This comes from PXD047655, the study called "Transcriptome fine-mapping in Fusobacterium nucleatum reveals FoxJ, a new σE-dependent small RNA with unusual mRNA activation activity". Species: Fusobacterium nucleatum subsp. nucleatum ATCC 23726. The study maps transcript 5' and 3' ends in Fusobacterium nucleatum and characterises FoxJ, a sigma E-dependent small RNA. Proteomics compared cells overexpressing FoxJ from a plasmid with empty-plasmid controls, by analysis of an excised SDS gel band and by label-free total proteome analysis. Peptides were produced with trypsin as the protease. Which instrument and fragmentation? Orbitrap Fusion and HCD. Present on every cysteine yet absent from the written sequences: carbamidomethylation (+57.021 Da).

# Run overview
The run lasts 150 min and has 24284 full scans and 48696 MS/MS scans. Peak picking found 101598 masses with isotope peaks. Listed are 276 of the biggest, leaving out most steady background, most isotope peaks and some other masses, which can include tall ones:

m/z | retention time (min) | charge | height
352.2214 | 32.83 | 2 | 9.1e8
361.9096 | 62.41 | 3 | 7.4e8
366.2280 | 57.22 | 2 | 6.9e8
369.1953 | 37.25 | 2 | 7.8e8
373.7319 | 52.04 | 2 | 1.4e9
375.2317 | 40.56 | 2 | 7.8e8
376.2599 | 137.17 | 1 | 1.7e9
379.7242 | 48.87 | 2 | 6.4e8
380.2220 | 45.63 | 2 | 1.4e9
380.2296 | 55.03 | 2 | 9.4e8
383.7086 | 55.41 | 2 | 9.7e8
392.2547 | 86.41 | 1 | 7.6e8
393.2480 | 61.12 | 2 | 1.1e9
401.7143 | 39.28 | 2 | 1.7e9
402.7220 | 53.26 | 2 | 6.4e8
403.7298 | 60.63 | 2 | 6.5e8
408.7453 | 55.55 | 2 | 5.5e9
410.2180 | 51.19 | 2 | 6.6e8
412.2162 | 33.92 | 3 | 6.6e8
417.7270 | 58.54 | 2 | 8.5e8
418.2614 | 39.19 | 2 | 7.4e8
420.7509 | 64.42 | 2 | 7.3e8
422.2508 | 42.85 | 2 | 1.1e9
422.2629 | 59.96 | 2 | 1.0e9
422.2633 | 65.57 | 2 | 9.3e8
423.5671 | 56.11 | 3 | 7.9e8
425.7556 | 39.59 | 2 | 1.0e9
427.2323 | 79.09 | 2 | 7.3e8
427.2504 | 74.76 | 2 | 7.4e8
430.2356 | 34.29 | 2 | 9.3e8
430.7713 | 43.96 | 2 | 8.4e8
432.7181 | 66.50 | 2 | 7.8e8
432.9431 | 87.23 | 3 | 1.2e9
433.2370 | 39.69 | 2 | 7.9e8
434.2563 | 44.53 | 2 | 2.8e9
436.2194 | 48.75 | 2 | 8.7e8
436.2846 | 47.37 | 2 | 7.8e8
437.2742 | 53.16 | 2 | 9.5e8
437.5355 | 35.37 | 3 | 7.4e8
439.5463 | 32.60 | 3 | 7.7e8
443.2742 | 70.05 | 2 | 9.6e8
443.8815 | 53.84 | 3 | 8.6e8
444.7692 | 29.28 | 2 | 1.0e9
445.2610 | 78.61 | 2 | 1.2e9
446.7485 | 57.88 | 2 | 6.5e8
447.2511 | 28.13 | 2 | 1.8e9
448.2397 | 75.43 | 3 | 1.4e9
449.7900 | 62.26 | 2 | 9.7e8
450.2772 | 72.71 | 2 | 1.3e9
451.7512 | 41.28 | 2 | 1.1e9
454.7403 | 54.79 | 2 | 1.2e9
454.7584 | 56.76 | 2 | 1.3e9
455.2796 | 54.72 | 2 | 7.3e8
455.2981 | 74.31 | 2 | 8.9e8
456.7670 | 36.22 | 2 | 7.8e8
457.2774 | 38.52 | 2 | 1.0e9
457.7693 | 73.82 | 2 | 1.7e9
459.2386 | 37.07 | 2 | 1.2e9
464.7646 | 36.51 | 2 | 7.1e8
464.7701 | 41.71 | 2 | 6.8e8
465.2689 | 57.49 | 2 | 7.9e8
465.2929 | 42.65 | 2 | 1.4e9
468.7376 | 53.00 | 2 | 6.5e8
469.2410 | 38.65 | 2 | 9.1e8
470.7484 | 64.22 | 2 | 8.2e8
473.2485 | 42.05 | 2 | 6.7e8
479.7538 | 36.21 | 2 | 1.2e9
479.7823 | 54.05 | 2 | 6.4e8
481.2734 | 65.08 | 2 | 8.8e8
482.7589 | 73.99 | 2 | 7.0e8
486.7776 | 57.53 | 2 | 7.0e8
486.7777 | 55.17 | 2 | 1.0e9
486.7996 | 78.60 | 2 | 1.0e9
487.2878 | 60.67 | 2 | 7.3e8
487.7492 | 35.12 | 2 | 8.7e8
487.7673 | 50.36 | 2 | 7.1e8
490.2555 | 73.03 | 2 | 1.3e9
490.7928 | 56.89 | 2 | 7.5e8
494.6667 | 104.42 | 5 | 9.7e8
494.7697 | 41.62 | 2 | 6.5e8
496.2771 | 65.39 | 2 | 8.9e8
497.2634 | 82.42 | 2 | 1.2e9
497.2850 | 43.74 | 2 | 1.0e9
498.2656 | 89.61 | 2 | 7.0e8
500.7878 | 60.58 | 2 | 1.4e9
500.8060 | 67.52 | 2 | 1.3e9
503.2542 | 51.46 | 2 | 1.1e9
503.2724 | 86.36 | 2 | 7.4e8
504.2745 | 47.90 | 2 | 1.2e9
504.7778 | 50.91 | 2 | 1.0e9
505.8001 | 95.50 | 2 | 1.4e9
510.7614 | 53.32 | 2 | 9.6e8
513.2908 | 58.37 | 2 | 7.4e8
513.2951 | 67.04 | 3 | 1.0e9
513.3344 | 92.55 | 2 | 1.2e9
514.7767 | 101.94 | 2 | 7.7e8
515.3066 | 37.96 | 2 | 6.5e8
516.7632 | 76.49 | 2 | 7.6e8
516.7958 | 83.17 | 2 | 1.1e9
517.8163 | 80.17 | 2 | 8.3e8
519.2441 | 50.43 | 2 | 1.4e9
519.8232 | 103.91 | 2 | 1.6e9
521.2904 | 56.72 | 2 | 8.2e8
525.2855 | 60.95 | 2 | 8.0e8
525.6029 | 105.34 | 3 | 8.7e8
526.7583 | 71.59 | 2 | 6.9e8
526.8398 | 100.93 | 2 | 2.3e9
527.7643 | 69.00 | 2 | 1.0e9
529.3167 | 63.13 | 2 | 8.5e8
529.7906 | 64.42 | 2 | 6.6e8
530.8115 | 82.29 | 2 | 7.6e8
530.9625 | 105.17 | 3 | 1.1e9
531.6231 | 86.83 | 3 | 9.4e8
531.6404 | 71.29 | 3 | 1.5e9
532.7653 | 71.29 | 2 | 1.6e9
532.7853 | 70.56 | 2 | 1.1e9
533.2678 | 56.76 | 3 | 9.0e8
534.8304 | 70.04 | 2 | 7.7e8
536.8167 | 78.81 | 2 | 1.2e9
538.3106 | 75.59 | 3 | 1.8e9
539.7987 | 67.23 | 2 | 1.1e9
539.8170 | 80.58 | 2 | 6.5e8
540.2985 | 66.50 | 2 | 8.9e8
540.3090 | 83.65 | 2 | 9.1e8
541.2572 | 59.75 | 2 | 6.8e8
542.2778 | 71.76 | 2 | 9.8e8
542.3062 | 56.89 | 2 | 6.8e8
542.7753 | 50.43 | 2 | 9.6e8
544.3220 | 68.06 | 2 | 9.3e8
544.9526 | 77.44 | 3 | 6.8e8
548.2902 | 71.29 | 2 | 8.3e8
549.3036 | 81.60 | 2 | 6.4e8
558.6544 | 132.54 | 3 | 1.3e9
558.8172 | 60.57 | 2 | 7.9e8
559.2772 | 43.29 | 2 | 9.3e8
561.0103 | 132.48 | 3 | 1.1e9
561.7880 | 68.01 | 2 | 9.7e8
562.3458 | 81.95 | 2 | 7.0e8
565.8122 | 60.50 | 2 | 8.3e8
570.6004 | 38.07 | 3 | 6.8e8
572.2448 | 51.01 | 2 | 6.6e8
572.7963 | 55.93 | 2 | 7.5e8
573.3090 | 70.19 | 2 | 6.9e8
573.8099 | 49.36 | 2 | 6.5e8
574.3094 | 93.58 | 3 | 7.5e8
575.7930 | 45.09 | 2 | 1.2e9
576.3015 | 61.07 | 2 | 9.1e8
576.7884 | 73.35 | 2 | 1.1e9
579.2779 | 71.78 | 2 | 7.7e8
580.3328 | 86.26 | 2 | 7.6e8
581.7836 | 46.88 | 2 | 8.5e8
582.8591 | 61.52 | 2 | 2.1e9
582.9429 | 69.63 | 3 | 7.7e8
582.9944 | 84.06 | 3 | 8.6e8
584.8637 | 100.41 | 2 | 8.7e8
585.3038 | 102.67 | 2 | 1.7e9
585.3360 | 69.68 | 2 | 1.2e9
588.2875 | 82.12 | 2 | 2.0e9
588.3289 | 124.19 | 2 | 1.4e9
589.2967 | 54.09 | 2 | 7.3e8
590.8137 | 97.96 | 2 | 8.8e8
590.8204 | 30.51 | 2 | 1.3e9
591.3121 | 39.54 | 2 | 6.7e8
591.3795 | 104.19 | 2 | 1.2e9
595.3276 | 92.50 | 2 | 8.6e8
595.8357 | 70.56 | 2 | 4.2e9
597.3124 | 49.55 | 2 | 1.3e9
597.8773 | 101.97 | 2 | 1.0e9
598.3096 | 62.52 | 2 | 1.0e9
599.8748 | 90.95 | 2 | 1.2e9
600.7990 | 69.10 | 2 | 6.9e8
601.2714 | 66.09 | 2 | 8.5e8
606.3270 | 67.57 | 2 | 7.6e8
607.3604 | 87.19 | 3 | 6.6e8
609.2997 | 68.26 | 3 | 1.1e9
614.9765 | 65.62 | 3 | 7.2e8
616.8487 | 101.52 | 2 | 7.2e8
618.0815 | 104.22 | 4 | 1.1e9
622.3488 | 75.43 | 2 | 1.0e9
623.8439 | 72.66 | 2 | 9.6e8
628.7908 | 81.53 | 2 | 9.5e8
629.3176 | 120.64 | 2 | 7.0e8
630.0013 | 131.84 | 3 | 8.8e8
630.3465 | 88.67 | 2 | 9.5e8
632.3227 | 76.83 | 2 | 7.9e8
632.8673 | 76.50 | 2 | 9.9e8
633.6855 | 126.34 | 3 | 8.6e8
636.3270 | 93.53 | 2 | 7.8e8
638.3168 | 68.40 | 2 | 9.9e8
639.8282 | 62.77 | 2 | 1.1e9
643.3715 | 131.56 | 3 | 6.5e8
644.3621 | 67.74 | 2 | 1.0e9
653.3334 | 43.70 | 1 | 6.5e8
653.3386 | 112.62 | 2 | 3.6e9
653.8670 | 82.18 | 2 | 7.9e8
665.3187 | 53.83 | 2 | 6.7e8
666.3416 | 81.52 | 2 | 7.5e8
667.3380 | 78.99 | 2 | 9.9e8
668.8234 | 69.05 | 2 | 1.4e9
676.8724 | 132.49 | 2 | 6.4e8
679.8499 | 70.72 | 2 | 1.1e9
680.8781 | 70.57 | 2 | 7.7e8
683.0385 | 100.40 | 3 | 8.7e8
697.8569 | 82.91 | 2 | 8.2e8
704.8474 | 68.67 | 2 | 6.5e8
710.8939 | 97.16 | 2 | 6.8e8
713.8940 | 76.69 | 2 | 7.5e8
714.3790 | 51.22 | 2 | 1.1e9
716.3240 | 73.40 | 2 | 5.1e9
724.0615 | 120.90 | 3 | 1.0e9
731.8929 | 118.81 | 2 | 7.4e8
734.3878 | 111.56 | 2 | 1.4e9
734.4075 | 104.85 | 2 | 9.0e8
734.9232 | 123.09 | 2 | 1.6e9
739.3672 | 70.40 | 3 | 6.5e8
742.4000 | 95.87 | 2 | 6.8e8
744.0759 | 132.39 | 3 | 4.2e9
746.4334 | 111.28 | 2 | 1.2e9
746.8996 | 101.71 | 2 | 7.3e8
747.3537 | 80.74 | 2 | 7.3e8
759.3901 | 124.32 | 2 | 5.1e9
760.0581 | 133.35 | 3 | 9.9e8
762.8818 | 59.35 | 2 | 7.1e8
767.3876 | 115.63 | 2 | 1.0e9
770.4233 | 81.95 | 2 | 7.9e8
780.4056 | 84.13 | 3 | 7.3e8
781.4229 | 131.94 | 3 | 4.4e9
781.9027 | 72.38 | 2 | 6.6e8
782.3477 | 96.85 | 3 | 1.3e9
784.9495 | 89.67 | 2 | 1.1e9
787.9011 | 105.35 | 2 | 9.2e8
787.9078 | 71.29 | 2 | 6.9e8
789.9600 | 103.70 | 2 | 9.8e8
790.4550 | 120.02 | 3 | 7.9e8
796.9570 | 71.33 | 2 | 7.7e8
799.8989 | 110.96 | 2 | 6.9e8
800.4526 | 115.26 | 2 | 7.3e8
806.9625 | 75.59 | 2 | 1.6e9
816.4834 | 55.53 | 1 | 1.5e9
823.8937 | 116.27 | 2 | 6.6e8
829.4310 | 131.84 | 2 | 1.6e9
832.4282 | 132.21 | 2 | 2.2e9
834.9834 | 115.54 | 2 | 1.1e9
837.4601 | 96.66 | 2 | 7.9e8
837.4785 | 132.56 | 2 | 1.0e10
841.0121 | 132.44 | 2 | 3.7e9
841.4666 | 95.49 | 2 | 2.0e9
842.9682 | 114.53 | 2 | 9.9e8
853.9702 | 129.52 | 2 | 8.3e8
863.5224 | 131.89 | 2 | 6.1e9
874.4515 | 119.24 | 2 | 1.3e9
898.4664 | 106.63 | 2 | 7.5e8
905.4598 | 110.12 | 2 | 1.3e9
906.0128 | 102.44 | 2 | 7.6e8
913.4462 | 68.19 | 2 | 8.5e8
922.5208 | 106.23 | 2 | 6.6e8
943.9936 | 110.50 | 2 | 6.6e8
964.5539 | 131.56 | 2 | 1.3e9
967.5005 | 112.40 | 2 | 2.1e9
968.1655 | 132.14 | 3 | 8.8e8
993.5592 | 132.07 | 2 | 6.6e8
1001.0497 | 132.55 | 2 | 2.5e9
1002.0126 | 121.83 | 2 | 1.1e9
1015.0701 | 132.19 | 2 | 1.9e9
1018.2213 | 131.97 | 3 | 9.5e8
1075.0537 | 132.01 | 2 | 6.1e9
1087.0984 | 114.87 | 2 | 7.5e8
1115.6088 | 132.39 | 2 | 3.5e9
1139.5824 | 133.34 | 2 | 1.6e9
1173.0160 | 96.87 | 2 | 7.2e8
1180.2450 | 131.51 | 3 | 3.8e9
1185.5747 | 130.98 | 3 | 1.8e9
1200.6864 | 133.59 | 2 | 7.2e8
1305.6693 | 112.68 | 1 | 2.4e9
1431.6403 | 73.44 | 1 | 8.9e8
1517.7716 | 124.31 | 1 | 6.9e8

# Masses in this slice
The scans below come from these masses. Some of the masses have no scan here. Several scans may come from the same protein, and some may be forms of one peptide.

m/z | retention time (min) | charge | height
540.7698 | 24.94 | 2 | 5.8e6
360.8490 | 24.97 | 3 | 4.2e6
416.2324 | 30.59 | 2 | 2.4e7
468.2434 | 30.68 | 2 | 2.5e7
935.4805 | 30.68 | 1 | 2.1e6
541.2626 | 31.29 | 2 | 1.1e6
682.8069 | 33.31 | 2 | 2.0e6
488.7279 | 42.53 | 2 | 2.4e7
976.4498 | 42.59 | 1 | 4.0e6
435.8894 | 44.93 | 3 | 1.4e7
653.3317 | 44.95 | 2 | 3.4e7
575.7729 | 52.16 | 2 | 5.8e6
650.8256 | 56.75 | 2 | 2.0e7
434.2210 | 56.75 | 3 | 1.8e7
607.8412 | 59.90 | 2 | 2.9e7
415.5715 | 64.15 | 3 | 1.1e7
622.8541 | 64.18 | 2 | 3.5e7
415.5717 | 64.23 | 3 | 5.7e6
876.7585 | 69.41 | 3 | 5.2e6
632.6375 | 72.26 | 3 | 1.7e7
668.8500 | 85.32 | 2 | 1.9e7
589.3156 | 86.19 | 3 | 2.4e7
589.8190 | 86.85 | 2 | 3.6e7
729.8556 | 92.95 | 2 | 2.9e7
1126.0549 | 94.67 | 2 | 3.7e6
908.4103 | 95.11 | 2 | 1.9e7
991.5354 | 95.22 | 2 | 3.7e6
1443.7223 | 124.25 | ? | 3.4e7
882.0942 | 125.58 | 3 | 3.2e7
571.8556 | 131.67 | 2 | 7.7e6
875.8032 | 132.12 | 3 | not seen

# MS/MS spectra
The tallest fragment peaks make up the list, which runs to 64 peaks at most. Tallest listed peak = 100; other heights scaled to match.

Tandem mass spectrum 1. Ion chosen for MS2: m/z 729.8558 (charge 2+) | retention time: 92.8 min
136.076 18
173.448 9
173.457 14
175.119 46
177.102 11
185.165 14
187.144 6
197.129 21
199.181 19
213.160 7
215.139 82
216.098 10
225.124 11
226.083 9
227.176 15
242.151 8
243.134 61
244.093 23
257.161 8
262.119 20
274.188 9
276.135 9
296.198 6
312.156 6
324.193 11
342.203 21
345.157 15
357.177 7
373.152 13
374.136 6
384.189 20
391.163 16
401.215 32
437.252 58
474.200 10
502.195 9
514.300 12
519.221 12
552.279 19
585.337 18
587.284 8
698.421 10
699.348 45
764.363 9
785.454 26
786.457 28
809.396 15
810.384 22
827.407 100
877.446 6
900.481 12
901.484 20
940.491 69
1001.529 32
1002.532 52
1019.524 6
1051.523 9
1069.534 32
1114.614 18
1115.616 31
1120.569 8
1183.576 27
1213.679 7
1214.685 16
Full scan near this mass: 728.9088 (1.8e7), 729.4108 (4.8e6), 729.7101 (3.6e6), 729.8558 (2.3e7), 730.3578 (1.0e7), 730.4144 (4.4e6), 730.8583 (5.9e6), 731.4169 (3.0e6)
Fragment assignments:
175.12: y1
274.19: y2
437.25: y3
552.28: y4
699.35: y5
827.41: y6
940.49: y7
1069.53: y8
1183.58: y9
276.14: b3
519.22: b5
257.16: y2-17
809.40: y6-18
810.38: y6-17
1051.52: y8-18
373.15: b4-17
502.20: b5-17
357.18: internal-NEI
391.16: internal-FNE
136.08: immonium Y
First choice: AGFNEIQFDYVR [confident]
Protein: DUF4015 domain-containing protein (HMPREF0397_1175, D5RD90)
Looks chimeric with: LIITAAICGAEVTK (2+), giving b2 227.18, y7 764.36, y8 877.45, y10 1019.52, y11 1120.57

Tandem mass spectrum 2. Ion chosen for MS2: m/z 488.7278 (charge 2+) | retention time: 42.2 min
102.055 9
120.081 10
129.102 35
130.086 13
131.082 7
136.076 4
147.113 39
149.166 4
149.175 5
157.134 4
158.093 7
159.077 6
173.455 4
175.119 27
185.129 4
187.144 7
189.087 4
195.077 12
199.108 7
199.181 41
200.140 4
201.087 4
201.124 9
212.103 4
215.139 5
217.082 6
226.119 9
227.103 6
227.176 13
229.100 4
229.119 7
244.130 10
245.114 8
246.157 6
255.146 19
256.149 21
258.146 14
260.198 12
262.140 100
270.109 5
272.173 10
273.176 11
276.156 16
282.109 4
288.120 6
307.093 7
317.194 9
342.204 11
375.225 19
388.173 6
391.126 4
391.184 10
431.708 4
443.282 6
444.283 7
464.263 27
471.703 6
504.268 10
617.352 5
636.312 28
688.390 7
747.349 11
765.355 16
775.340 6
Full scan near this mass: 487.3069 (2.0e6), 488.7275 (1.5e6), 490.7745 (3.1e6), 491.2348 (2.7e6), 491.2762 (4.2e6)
Fragment assignments:
175.12: y1
246.16: y2
317.19: y3
464.26: y4
636.31: y6
765.36: y7
431.71: y8^2
212.10: b2
158.09: y1-17
747.35: y7-18
195.08: b2-17
102.06: immonium E
120.08: immonium F
First choice: NPEGDFAAR [confident]
Protein: UDP-N-acetylenolpyruvoylglucosamine reductase (murB, Q8RDQ3)

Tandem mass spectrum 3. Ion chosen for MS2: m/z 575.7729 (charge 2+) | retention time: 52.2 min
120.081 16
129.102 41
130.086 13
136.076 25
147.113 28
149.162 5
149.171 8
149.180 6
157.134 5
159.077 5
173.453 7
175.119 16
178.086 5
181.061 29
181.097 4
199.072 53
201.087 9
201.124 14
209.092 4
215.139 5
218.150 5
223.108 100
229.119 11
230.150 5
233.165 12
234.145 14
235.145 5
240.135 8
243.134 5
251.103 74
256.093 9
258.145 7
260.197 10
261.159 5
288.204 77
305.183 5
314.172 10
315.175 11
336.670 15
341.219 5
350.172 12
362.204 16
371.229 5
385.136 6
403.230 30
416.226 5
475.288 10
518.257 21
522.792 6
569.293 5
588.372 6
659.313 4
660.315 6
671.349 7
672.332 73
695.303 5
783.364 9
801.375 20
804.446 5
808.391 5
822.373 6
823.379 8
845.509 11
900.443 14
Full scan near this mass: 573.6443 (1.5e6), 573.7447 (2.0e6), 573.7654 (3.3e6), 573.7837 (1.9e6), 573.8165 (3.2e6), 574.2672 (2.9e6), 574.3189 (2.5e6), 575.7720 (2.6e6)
Fragment assignments:
175.12: y1
288.20: y2
403.23: y3
518.26: y4
672.33: y6
336.67: y6^2
801.38: y7
900.44: y8
251.10: b2
350.17: b3
783.36: y7-18
223.11: a2
201.12: internal-VE-28
229.12: internal-VE
385.14: internal-PGN[Deamidated]D
136.08: immonium Y
First choice: SYVEPGN[Deamidated]DLR [confident]
Protein: Chaperone protein DnaJ (dnaJ, Q8RH03)

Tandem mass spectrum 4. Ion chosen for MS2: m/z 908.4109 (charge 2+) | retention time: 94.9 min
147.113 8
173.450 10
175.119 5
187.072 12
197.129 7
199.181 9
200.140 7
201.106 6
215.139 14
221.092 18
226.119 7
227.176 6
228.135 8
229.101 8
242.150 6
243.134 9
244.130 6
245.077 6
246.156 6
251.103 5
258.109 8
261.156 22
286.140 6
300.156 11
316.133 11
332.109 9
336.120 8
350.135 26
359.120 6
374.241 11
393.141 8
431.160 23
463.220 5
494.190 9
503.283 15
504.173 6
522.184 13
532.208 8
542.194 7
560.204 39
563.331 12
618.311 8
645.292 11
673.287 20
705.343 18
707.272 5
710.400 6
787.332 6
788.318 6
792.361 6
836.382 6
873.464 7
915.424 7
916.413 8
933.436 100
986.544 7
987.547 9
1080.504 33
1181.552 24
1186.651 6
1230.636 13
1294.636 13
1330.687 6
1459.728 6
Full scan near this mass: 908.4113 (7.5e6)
Fragment assignments:
147.11: y1
261.16: y2
374.24: y3
503.28: y4
618.31: y5
705.34: y6
836.38: y7
933.44: y8
1080.50: y9
1181.55: y10
1294.64: y11
336.12: b3
393.14: b4
522.18: b5
244.13: y2-17
915.42: y8-18
916.41: y8-17
504.17: b5-18
494.19: a5
187.07: internal-GE
197.13: internal-LT-18
200.14: internal-IN-28
201.11: internal-PM-28
215.14: internal-LT
221.09: internal-YG
228.14: internal-IN
229.10: internal-PM
243.13: internal-EL
245.08: internal-DE
300.16: internal-GEL
316.13: internal-PMS
332.11: internal-SDE
350.14: internal-YGE
431.16: internal-PMSD
463.22: internal-YGEL
560.20: internal-PMSDE
673.29: internal-PMSDEI
First choice: GDYGELTFPMSDEINK [confident]
Protein: DUF4015 domain-containing protein (HMPREF0397_1175, D5RD90)

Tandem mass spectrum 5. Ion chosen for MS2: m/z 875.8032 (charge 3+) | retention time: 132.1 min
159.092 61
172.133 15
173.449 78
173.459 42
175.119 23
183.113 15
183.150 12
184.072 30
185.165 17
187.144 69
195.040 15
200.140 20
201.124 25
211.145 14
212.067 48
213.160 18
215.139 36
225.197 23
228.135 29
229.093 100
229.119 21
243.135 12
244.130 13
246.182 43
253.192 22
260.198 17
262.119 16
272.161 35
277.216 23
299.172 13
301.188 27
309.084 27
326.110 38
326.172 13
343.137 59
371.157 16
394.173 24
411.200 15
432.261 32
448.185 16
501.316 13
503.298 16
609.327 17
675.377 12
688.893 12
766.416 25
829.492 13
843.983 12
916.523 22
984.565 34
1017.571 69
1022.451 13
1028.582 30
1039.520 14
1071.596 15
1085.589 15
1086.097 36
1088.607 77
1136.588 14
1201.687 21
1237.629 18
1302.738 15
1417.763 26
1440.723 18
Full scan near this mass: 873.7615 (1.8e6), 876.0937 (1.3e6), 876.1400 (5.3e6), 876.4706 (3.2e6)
Fragment assignments:
246.18: y2
432.26: y3
503.30: y4
675.38: y6
1417.76: y12
843.98: y14^2
984.57: y17^2
1085.59: y19^2
229.09: b2
343.14: b3
212.07: b2-17
326.11: b3-17
244.13: internal-TAA
371.16: internal-DSPA
159.09: immonium W
1086.10: y19^2 13C
First choice: NNNIDSPAIIRPWIQAFTAAWVK [probable]
Protein: DUF4015 domain-containing protein (HMPREF0397_1175, D5RD90)

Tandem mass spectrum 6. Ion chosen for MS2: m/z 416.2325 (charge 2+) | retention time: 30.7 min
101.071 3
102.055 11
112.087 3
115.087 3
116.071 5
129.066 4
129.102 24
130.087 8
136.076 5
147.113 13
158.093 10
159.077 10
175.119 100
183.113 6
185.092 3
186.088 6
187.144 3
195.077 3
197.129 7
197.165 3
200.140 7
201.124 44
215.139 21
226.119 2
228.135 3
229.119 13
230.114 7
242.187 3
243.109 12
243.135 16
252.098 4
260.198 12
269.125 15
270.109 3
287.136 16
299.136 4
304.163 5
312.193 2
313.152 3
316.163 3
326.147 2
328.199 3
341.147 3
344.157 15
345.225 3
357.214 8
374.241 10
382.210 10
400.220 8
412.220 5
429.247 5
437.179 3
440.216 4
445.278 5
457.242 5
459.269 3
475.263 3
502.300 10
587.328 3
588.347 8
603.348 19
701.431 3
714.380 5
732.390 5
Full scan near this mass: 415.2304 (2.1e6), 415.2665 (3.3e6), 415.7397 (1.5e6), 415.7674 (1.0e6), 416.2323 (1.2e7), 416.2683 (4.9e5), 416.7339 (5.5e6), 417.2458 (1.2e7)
Fragment assignments:
147.11: y1
260.20: y2
374.24: y3
445.28: y4
502.30: y5
603.35: y6
732.39: y7
229.12: b2
129.10: y1-18
130.09: y1-17
242.19: y2-18
357.21: y3-17
714.38: y7-18
440.22: b5-18
201.12: a2
230.11: internal-TGA
243.11: internal-GAN
344.16: internal-TGAN
102.06: immonium E
First choice: VETGANLK [confident]
Protein: UDP-N-acetylenolpyruvoylglucosamine reductase (murB, Q8RDQ3)

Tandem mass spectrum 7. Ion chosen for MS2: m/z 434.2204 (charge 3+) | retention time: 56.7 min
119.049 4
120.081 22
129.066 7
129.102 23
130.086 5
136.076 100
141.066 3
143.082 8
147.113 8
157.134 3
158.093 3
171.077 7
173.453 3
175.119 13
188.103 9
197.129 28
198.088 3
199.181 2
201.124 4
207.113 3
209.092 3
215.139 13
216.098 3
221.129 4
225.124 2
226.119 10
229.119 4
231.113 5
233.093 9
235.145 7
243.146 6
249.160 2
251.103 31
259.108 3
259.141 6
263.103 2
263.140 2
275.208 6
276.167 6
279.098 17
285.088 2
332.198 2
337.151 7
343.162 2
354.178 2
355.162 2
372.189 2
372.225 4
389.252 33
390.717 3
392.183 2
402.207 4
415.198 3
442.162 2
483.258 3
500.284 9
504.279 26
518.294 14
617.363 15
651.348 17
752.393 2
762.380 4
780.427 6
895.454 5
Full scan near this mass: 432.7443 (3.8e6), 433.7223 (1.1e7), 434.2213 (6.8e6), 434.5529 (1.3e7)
Fragment assignments:
147.11: y1
275.21: y2
389.25: y3
518.29: y4
617.36: y5
780.43: y6
390.72: y6^2
895.45: y7
129.10: y1-18
130.09: y1-17
372.23: y3-17
500.28: y4-18
225.12: b2-18
215.14: a2
343.16: internal-VEN
354.18: internal-ENK-18
372.19: internal-ENK
392.18: internal-LYD
442.16: internal-YDY
136.08: immonium Y
First choice: ELYDYVENKK [confident]
Protein: Dihydrofolate synthase/folylpolyglutamate synthase (folC, D5RA58)

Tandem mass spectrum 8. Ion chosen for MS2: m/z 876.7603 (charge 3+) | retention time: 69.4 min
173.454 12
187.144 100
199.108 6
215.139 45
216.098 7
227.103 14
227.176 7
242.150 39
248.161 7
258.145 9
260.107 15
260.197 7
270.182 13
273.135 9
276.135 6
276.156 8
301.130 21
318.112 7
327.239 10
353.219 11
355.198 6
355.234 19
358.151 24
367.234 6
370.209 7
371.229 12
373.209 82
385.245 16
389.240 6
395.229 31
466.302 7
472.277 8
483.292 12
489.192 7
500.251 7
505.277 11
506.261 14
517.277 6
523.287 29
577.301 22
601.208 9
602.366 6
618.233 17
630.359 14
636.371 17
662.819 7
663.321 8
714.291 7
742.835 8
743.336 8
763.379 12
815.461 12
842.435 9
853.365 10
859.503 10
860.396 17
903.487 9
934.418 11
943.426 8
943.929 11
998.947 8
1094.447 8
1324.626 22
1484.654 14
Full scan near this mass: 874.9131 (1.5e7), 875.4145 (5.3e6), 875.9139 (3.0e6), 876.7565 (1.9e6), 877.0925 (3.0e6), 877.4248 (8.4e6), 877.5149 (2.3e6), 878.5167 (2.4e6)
Fragment assignments:
276.16: y2
373.21: y3
472.28: y4
815.46: y8
1324.63: y12
662.82: y12^2
1484.65: y13
742.84: y13^2
943.43: y17^2
215.14: b2
385.25: b4
258.15: y2-18
355.20: y3-18
934.42: y17-18^2
998.95: y18-17^2
367.23: b4-18
466.30: b5-18
187.14: a2
216.10: internal-GTG
270.18: internal-LGV
663.32: y12^2 13C
743.34: y13^2 13C
943.93: y17^2 13C
First choice: TILGVMQSQSVCPDCHGTGKVPEK [probable]
Protein: Chaperone protein DnaJ (dnaJ, Q8RH03)

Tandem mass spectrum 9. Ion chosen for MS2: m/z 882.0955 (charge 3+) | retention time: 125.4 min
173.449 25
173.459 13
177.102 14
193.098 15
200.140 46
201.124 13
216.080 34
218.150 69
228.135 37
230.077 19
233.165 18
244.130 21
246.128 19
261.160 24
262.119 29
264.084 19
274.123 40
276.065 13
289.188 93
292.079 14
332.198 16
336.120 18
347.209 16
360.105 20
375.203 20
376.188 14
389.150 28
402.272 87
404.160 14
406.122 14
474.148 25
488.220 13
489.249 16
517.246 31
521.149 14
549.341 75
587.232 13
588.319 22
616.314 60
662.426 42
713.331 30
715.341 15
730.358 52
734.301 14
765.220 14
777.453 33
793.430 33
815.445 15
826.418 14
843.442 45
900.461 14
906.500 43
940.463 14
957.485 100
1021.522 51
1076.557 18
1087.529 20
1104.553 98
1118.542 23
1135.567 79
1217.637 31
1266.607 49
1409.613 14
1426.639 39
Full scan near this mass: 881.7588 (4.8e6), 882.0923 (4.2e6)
Fragment assignments: no assignments
First choice: no peptide assigned
Seems to contain ions of: KDCLVNIGGFLCMNDEDLFLAAK (3+), giving y2 218.15, b2 244.13, y3 289.19, y4 402.27, b3 404.16, b4 517.25, y5 549.34, b5 616.31, y6 662.43, b6 730.36, y7 777.45, b7 843.44, b8 900.46, b9 957.49, y9 1021.52, b10 1104.55, y10 1135.57, b11 1217.64, y11 1266.61, y12 1426.64

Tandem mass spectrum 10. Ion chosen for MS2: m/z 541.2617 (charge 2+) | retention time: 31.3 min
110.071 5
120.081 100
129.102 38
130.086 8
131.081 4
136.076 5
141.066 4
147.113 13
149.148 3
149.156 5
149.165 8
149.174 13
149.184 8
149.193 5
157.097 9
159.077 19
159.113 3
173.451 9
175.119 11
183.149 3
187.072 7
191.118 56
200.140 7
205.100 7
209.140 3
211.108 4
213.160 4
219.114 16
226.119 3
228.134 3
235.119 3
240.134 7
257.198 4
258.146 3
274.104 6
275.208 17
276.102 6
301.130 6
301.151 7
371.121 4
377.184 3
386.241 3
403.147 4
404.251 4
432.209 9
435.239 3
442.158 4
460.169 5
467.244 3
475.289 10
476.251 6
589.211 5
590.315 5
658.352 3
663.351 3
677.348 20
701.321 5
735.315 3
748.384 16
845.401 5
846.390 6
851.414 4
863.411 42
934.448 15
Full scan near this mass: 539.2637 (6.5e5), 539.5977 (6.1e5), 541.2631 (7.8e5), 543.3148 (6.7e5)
Fragment assignments:
147.11: y1
275.21: y2
404.25: y3
475.29: y4
590.32: y5
677.35: y6
748.38: y7
863.41: y8
432.21: y8^2
934.45: y9
219.11: b2
129.10: y1-18
130.09: y1-17
257.20: y2-18
386.24: y3-18
845.40: y8-18
846.39: y8-17
191.12: a2
131.08: internal-AS-28
141.07: internal-AS-18
159.08: internal-AS
187.07: internal-AN[Deamidated]
240.13: internal-EK-18
258.15: internal-EK
274.10: internal-N[Deamidated]AS
403.15: internal-SDAE
120.08: immonium F
First choice: FAN[Deamidated]ASDAEKK [confident]
Protein: Chaperone protein DnaJ (dnaJ, Q8RH03)

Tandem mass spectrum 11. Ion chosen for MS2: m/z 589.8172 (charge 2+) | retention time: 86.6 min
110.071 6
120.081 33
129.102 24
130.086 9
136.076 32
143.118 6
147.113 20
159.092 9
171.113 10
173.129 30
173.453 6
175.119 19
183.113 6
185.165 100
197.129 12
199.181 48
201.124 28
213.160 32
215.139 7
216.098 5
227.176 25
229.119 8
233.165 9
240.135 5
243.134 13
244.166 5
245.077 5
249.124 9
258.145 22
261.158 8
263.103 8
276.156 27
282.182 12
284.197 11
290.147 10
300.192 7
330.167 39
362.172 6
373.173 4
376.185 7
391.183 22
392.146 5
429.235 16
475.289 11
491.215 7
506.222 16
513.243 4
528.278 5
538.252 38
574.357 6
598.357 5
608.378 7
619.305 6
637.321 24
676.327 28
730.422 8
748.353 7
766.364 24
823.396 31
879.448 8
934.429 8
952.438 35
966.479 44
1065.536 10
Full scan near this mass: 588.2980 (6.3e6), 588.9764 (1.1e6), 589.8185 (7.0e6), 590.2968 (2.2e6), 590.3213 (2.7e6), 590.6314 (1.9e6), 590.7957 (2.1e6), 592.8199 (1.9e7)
Fragment assignments:
147.11: y1
276.16: y2
391.18: y3
538.25: y4
637.32: y5
766.36: y6
879.45: y7
966.48: y8
213.16: b2
300.19: b3
129.10: y1-18
130.09: y1-17
258.15: y2-18
373.17: y3-18
619.31: y5-18
748.35: y6-18
282.18: b3-18
185.17: a2
173.13: internal-SI-28
183.11: internal-SI-18
201.12: internal-SI
215.14: internal-IE-28
229.12: internal-EV
243.13: internal-IE
245.08: internal-DE
263.10: internal-FD
330.17: internal-SIE
362.17: internal-VFD
376.19: internal-EVF
392.15: internal-FDE
429.24: internal-VSIE
491.22: internal-EVFD
120.08: immonium F
First choice: IVSIEVFDEK [confident]
Protein: a variant or close relative of UDP-N-acetylenolpyruvoylglucosamine reductase (murB, Q8RDQ3)

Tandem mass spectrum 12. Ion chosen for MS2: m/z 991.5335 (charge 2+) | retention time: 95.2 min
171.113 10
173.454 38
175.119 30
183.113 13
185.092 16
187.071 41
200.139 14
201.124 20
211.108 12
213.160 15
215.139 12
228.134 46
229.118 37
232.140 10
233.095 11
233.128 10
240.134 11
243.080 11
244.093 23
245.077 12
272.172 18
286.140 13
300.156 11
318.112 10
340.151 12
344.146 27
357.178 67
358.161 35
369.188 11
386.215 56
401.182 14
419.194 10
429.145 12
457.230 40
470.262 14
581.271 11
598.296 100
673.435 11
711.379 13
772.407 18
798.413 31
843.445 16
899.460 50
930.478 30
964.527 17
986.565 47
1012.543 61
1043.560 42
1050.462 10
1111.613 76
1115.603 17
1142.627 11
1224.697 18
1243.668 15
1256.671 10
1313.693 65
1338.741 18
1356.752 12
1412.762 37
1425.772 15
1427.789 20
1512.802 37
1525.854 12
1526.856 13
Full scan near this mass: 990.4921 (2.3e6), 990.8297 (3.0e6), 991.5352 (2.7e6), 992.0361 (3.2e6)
Fragment assignments:
175.12: y1
272.17: y2
386.22: y3
598.30: y5
711.38: y6
798.41: y7
899.46: y8
1012.54: y9
1111.61: y10
1224.70: y11
1338.74: y12
1425.77: y13
1512.80: y14
228.13: b2
357.18: b3
470.26: b4
369.19: y3-17
581.27: y5-17
211.11: b2-17
340.15: b3-17
200.14: a2
183.11: internal-IS-18
201.12: internal-IS
213.16: internal-IV
215.14: internal-LT
244.09: internal-NE
First choice: LNEISSNIVLTSIPDNPR [confident]
Protein: Dihydrofolate synthase/folylpolyglutamate synthase (folC, D5RA58)
Looks chimeric with: EMGEVYSDLPYGTVALQEPSEGTIVKR (3+), giving b3 318.11, y6 673.44, y9 986.57, y10 1115.60, y11 1243.67, y12 1356.75, y13 1427.79, y14 1526.86

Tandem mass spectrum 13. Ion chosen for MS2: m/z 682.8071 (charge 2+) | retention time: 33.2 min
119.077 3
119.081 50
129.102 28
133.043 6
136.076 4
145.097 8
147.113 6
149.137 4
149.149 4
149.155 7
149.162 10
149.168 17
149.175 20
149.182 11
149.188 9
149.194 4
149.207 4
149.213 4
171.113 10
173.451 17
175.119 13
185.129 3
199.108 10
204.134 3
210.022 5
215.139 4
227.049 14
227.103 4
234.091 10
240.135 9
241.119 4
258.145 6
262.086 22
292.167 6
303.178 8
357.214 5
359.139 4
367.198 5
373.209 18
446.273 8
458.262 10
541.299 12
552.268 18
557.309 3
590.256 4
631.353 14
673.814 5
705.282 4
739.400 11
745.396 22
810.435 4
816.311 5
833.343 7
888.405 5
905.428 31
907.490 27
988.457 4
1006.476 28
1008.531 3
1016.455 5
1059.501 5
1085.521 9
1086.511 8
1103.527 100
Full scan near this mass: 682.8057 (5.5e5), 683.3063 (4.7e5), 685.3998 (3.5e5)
Fragment assignments:
175.12: y1
446.27: y4
631.35: y6
745.40: y7
905.43: y8
1006.48: y9
1103.53: y10
552.27: y10^2
262.09: b2
359.14: b3
557.31: y5-17
888.41: y8-17
988.46: y9-18
1085.52: y10-18
234.09: a2
171.11: internal-PT-28
199.11: internal-PT
215.14: internal-TI
133.04: immonium C(cam)
First choice: TCPTCNGQGTIR [confident]
Protein: Chaperone protein DnaJ (dnaJ, Q8RH03)

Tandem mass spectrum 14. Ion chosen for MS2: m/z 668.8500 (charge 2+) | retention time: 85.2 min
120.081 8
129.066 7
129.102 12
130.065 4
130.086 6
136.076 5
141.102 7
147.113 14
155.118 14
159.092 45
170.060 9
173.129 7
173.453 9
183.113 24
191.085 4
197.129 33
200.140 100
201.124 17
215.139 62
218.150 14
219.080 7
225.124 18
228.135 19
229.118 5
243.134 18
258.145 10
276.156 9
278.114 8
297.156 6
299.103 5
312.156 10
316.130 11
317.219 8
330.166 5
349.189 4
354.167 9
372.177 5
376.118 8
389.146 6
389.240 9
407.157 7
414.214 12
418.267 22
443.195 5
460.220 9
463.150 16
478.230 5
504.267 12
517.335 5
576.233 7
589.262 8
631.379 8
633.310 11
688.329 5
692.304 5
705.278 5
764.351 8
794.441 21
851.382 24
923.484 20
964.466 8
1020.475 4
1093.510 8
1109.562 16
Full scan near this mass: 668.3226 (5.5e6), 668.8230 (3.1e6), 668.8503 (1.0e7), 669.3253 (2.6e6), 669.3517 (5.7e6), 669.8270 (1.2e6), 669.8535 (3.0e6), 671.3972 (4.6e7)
Fragment assignments:
147.11: y1
218.15: y2
317.22: y3
418.27: y4
517.34: y5
631.38: y6
794.44: y7
923.48: y8
1109.56: y9
228.14: b2
414.21: b3
1020.48: b8
129.10: y1-18
130.09: y1-17
201.12: y2-17
200.14: a2
278.11: internal-YN
316.13: internal-WE
389.15: internal-EYN-18
407.16: internal-EYN
478.23: internal-YNVT
136.08: immonium Y
159.09: immonium W
First choice: NLWEYNVTVAK [confident]
Protein: DUF4015 domain-containing protein (HMPREF0397_1175, D5RD90)

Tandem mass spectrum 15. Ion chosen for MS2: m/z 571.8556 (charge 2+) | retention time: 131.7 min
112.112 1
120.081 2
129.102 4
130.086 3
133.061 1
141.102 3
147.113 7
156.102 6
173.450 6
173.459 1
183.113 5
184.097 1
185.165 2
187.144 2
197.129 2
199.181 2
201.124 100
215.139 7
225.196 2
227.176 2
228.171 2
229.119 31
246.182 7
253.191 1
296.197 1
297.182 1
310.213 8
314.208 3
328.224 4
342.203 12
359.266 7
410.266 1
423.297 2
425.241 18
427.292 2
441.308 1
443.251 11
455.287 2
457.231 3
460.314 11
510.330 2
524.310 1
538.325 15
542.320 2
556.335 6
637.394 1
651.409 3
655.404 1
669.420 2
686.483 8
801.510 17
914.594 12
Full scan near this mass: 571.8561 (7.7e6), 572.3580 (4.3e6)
Fragment assignments:
147.11: y1
246.18: y2
359.27: y3
460.31: y4
686.48: y6
801.51: y7
914.59: y8
229.12: b2
342.20: b3
457.23: b4
129.10: y1-18
130.09: y1-17
228.17: y2-18
201.12: a2
314.21: a3
187.14: internal-LT-28
197.13: internal-LT-18
199.18: internal-II-28
215.14: internal-LT
227.18: internal-II
310.21: internal-ILT-18
328.22: internal-ILT
427.29: internal-LTLV
441.31: internal-ILTL
443.25: internal-DILT
455.29: internal-IIDI
First choice: DIIDILTLVK [confident]
Protein: UDP-N-acetylenolpyruvoylglucosamine reductase (murB, Q8RDQ3)

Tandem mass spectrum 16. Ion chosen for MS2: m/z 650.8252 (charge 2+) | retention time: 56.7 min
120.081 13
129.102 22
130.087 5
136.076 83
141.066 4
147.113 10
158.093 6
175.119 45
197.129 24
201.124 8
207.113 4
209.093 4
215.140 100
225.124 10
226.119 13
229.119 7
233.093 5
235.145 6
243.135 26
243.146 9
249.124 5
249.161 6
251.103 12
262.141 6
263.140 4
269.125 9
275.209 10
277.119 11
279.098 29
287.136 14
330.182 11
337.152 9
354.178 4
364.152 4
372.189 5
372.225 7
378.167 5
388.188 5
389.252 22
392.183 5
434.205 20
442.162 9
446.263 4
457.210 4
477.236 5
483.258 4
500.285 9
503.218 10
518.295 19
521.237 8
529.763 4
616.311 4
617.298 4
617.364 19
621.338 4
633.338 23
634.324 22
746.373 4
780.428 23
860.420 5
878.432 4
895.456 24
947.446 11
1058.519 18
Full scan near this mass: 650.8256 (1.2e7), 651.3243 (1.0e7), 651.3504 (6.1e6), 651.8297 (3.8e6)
Same neutral mass as scan 7, in a different charge state and at about the same time. Recurring here: scan 7's y1, y2, y3, y4, y5, y6 and y7.
Fragment assignments:
147.11: y1
275.21: y2
389.25: y3
518.30: y4
617.36: y5
780.43: y6
895.46: y7
1058.52: y8
529.76: y8^2
243.14: b2
129.10: y1-18
130.09: y1-17
372.23: y3-17
500.29: y4-18
878.43: y7-17
225.12: b2-18
388.19: b3-18
503.22: b4-18
215.14: a2
201.12: internal-VE-28
229.12: internal-VE
235.15: internal-YV-28
243.15: internal-NK
251.10: internal-YD-28
263.14: internal-YV
279.10: internal-YD
354.18: internal-ENK-18
372.19: internal-ENK
378.17: internal-DYV
392.18: internal-LYD
442.16: internal-YDY
136.08: immonium Y
First choice: ELYDYVENKK [confident]
Protein: Dihydrofolate synthase/folylpolyglutamate synthase (folC, D5RA58)

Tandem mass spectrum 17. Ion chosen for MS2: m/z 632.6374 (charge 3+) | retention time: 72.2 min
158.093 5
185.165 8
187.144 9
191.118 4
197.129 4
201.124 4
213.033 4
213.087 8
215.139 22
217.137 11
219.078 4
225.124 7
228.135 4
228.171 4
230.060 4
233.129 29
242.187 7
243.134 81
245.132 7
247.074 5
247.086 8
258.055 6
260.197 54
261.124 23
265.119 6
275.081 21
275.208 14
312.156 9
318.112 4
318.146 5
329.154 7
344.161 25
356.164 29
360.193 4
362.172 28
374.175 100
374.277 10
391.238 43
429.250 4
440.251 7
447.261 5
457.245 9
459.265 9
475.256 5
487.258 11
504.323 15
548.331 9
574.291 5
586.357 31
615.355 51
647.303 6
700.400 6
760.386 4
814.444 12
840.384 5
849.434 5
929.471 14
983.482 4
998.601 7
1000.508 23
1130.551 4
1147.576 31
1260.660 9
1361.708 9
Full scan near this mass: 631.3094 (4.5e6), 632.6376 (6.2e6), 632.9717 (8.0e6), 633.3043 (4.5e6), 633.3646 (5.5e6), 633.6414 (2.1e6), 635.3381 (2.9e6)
Fragment assignments:
275.21: y2
374.28: y3
586.36: y5
700.40: y6
814.44: y7
929.47: y8
1000.51: y9
1147.58: y10
574.29: y10^2
1260.66: y11
1361.71: y12
275.08: b2
983.48: y9-17
1130.55: y10-17
258.06: b2-17
247.09: a2
312.16: internal-PDV
344.16: internal-PYT-18
362.17: internal-PYT
440.25: internal-PDVK
475.26: internal-PYTI
First choice: NCPYTIFADNNPDVKK [confident]
Protein: Dihydrofolate synthase/folylpolyglutamate synthase (folC, D5RA58)

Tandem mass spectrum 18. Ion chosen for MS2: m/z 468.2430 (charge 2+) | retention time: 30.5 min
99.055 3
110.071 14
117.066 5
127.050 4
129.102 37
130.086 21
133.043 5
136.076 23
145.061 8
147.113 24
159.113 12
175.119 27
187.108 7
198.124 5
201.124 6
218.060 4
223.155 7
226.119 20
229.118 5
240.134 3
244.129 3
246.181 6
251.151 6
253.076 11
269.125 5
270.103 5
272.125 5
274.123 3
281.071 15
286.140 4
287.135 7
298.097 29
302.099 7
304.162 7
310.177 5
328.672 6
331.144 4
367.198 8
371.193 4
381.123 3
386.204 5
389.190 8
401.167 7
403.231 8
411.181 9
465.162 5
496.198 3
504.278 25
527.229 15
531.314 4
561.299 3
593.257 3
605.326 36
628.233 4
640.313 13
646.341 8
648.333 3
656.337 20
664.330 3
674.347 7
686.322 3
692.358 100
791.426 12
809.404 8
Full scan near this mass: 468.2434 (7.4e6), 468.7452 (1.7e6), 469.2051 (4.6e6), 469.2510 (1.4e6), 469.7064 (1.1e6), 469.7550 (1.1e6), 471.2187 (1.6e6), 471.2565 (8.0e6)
Fragment assignments:
175.12: y1
304.16: y2
403.23: y3
504.28: y4
605.33: y5
692.36: y6
791.43: y7
145.06: b2
244.13: b3
287.14: y2-17
386.20: y3-17
674.35: y6-18
127.05: b2-18
226.12: b3-18
117.07: a2
First choice: GSVSTTVER [confident]
Protein: Dihydrofolate synthase/folylpolyglutamate synthase (folC, D5RA58)

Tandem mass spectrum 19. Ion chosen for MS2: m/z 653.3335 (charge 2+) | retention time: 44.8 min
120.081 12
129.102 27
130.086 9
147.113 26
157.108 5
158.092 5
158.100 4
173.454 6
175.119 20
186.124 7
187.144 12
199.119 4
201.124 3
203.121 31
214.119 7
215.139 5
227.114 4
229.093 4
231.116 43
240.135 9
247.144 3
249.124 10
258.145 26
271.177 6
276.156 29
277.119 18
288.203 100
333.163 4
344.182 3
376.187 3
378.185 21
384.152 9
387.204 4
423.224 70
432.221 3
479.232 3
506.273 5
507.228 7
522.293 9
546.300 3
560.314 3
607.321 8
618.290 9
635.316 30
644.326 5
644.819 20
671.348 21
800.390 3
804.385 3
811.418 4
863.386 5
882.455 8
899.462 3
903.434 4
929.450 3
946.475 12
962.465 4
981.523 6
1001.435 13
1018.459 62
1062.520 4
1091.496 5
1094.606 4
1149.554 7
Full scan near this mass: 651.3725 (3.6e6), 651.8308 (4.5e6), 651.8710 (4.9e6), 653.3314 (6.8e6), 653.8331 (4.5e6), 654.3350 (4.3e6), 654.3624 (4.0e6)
Fragment assignments:
175.12: y1
288.20: y2
671.35: y6
800.39: y7
899.46: y8
1062.52: y9
1149.55: y10
506.27: b4
635.32: b5
903.43: b8
1018.46: b9
157.11: y1-18
158.09: y1-17
271.18: y2-17
227.11: b2-17
618.29: b5-17
1001.44: b9-17
607.32: a5
644.33: precursor-18^2
644.82: precursor-17^2
384.15: internal-PGND
First choice: RSYVEPGNDLR [confident]
Protein: Chaperone protein DnaJ (dnaJ, Q8RH03)

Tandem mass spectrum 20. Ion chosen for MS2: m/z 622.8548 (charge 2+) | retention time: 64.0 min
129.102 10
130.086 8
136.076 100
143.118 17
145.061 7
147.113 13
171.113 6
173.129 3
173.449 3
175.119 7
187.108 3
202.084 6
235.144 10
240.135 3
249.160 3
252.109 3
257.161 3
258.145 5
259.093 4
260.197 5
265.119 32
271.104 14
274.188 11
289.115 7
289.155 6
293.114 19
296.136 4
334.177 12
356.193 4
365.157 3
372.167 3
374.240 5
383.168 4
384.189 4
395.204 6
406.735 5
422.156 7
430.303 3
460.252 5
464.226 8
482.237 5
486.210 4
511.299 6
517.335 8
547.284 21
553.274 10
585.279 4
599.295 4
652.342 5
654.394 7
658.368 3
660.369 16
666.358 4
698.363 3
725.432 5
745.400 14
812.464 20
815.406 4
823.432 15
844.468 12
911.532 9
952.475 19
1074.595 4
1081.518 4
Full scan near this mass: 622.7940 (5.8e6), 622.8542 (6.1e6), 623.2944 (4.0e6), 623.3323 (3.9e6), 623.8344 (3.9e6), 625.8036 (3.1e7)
Fragment assignments:
147.11: y1
260.20: y2
430.30: y4
517.34: y5
654.39: y6
725.43: y7
812.46: y8
406.74: y8^2
911.53: y9
1074.60: y10
171.11: b2
334.18: b3
815.41: b8
129.10: y1-18
130.09: y1-17
143.12: a2
240.14: internal-VSA-18
258.15: internal-VSA
296.14: internal-SAH
383.17: internal-SAHS
395.20: internal-VSAH
136.08: immonium Y
First choice: GLYVSAHSVALK [confident]
Protein: DUF4015 domain-containing protein (HMPREF0397_1175, D5RD90)
Looks chimeric with: YEEYLSGEVR (2+), giving y1 175.12, y2 274.19, b2 293.11, b3 422.16, y4 460.25, y5 547.28, y6 660.37, y7 823.43, y8 952.48, y9 1081.52

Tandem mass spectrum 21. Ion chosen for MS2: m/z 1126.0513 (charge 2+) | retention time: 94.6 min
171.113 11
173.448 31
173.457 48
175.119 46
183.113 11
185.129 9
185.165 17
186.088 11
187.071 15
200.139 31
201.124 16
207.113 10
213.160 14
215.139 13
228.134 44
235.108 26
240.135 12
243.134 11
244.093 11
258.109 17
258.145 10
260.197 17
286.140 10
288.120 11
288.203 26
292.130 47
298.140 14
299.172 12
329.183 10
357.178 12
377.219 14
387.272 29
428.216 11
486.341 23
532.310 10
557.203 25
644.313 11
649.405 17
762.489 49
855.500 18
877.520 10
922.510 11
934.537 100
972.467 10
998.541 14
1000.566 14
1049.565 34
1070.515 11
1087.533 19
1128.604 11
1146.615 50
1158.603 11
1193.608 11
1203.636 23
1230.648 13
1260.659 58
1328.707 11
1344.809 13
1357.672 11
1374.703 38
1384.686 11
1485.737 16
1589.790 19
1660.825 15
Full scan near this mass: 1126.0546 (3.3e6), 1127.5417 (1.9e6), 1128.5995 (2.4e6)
Fragment assignments:
175.12: y1
288.20: y2
387.27: y3
486.34: y4
649.41: y5
762.49: y6
877.52: y7
934.54: y8
1049.57: y9
1146.62: y10
1203.64: y11
1260.66: y12
1374.70: y13
1589.79: y15
1660.83: y16
235.11: b2
292.13: b3
1128.60: y10-18
1357.67: y13-17
1485.74: y14-17
207.11: a2
171.11: internal-GL
185.17: internal-VI-28
187.07: internal-GE
213.16: internal-VI
228.13: internal-GLG
258.11: internal-GEA
286.14: internal-GDL
288.12: internal-EAS
299.17: internal-AGLG
357.18: internal-GLGE
First choice: YAGLGEASQNGGPN[Deamidated]GDLYVVIR [confident]
Protein: Chaperone protein DnaJ (dnaJ, Q8RH03)

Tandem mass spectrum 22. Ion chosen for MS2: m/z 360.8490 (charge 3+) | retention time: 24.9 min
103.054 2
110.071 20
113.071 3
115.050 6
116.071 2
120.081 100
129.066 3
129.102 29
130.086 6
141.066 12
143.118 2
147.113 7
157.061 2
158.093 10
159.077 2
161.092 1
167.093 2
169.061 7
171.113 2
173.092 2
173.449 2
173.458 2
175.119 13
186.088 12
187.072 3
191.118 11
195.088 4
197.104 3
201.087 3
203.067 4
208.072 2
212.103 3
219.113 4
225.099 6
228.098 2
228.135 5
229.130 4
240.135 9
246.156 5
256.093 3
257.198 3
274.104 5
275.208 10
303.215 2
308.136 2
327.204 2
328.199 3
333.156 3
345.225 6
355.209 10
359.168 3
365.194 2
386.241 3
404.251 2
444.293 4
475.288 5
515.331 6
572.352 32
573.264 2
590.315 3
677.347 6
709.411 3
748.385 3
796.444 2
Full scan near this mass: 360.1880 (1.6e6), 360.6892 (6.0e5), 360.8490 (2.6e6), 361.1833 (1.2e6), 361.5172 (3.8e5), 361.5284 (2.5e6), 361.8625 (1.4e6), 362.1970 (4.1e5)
Compared with scan 10, this peptide measures about 0.98 Da lighter. Recurring here: that scan's b2, y1, y2, y3, y4, y5, y6 and y7.
Fragment assignments:
147.11: y1
275.21: y2
404.25: y3
475.29: y4
590.32: y5
677.35: y6
748.39: y7
219.11: b2
333.16: b3
129.10: y1-18
130.09: y1-17
257.20: y2-18
386.24: y3-18
191.12: a2
256.09: internal-ASD-18
274.10: internal-ASD
120.08: immonium F
First choice: FANASDAEKK [confident]
Protein: Chaperone protein DnaJ (dnaJ, Q8RH03)
Looks chimeric with: GGATSHGAVVAR (3+), giving b2 115.05, y1 175.12, b3 186.09, y2 246.16, y3 345.23, y4 444.29, y5 515.33, y6 572.35, y7 709.41, y8 796.44

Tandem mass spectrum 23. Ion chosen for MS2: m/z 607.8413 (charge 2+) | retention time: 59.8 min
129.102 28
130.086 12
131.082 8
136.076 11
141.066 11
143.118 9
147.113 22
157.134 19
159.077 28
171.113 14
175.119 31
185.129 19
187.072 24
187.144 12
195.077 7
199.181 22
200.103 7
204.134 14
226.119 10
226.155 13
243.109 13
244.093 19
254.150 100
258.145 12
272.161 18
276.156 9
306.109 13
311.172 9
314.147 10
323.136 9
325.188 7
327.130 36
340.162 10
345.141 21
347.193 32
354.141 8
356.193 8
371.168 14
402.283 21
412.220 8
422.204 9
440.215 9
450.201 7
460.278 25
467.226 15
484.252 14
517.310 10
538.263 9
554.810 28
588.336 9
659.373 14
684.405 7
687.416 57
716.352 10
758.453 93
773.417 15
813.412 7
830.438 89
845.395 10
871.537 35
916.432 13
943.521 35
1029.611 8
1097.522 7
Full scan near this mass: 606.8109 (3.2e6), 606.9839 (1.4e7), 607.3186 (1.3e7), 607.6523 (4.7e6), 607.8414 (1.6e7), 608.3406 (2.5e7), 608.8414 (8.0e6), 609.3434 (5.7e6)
Fragment assignments:
147.11: y1
276.16: y2
347.19: y3
460.28: y4
588.34: y5
659.37: y6
773.42: y7
830.44: y8
943.52: y9
159.08: b2
272.16: b3
129.10: y1-18
130.09: y1-17
258.15: y2-18
813.41: y8-17
141.07: b2-18
254.15: b3-18
131.08: a2
243.11: internal-GNA
314.15: internal-NAQ
356.19: internal-IGNA
371.17: internal-GNAQ
First choice: GTIIGNAQIAEK [confident]
Protein: UDP-N-acetylenolpyruvoylglucosamine reductase (murB, Q8RDQ3)
Looks chimeric with: DAGTIAGLDVKR (2+), giving y1 175.12, b2 187.07, b3 244.09, b4 345.14, y3 402.28, y4 517.31, y6 687.42, y7 758.45, y8 871.54, y10 1029.61

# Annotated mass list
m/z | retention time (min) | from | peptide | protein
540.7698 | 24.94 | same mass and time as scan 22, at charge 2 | FANASDAEKK | dnaJ
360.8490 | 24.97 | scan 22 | FANASDAEKK | dnaJ
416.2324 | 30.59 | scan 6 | VETGANLK | murB
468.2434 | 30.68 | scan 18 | GSVSTTVER | folC
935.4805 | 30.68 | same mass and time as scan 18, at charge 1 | GSVSTTVER | folC
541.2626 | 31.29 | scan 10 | FAN[Deamidated]ASDAEKK | dnaJ
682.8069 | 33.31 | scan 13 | TCPTCNGQGTIR | dnaJ
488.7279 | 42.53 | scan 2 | NPEGDFAAR | murB
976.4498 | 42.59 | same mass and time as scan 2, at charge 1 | NPEGDFAAR | murB
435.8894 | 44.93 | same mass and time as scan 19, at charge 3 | RSYVEPGNDLR | dnaJ
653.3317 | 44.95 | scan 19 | RSYVEPGNDLR | dnaJ
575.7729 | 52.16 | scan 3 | SYVEPGN[Deamidated]DLR | dnaJ
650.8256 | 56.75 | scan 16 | ELYDYVENKK | folC
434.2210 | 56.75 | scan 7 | ELYDYVENKK | folC
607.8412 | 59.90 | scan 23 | GTIIGNAQIAEK | murB
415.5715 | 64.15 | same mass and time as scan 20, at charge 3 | GLYVSAHSVALK | DUF4015 domain-containing protein (D5RD90)
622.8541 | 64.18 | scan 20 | GLYVSAHSVALK | DUF4015 domain-containing protein (D5RD90)
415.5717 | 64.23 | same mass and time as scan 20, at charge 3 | GLYVSAHSVALK | DUF4015 domain-containing protein (D5RD90)
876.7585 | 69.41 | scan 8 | TILGVMQSQSVCPDCHGTGKVPEK | dnaJ
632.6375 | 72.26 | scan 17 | NCPYTIFADNNPDVKK | folC
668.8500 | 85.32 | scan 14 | NLWEYNVTVAK | DUF4015 domain-containing protein (D5RD90)
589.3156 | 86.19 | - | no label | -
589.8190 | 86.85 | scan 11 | IVSIEVFDEK | a variant or close relative of murB
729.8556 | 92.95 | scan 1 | AGFNEIQFDYVR | DUF4015 domain-containing protein (D5RD90)
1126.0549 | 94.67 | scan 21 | YAGLGEASQNGGPN[Deamidated]GDLYVVIR | dnaJ
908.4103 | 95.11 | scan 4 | GDYGELTFPMSDEINK | DUF4015 domain-containing protein (D5RD90)
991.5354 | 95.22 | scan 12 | LNEISSNIVLTSIPDNPR | folC
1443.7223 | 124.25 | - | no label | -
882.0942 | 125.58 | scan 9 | no label | -
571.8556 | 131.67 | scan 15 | DIIDILTLVK | murB
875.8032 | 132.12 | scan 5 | NNNIDSPAIIRPWIQAFTAAWVK | DUF4015 domain-containing protein (D5RD90)

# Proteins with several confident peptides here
- Scans 1, 4, 5, 14 and 20: 5 peptides of DUF4015 domain-containing protein (HMPREF0397_1175, D5RD90). These scans cover residues 145-156, 180-195, 268-278, 283-294 and 408-430 of its 468 residues.
- Scans 2, 6, 11, 15 and 23: 5 peptides of UDP-N-acetylenolpyruvoylglucosamine reductase (murB, Q8RDQ3) or of its close relatives.
- Scans 3, 8, 10, 13, 19, 21 and 22: 6 peptides of Chaperone protein DnaJ (dnaJ, Q8RH03). These scans cover residues 37-46, 125-135, 176-187, 192-215 and 248-269 of its 392 residues.
- Scans 7, 12, 16, 17 and 18: 4 peptides of Dihydrofolate synthase/folylpolyglutamate synthase (folC, D5RA58). These scans cover residues 55-63, 190-205, 342-359 and 365-374 of its 415 residues.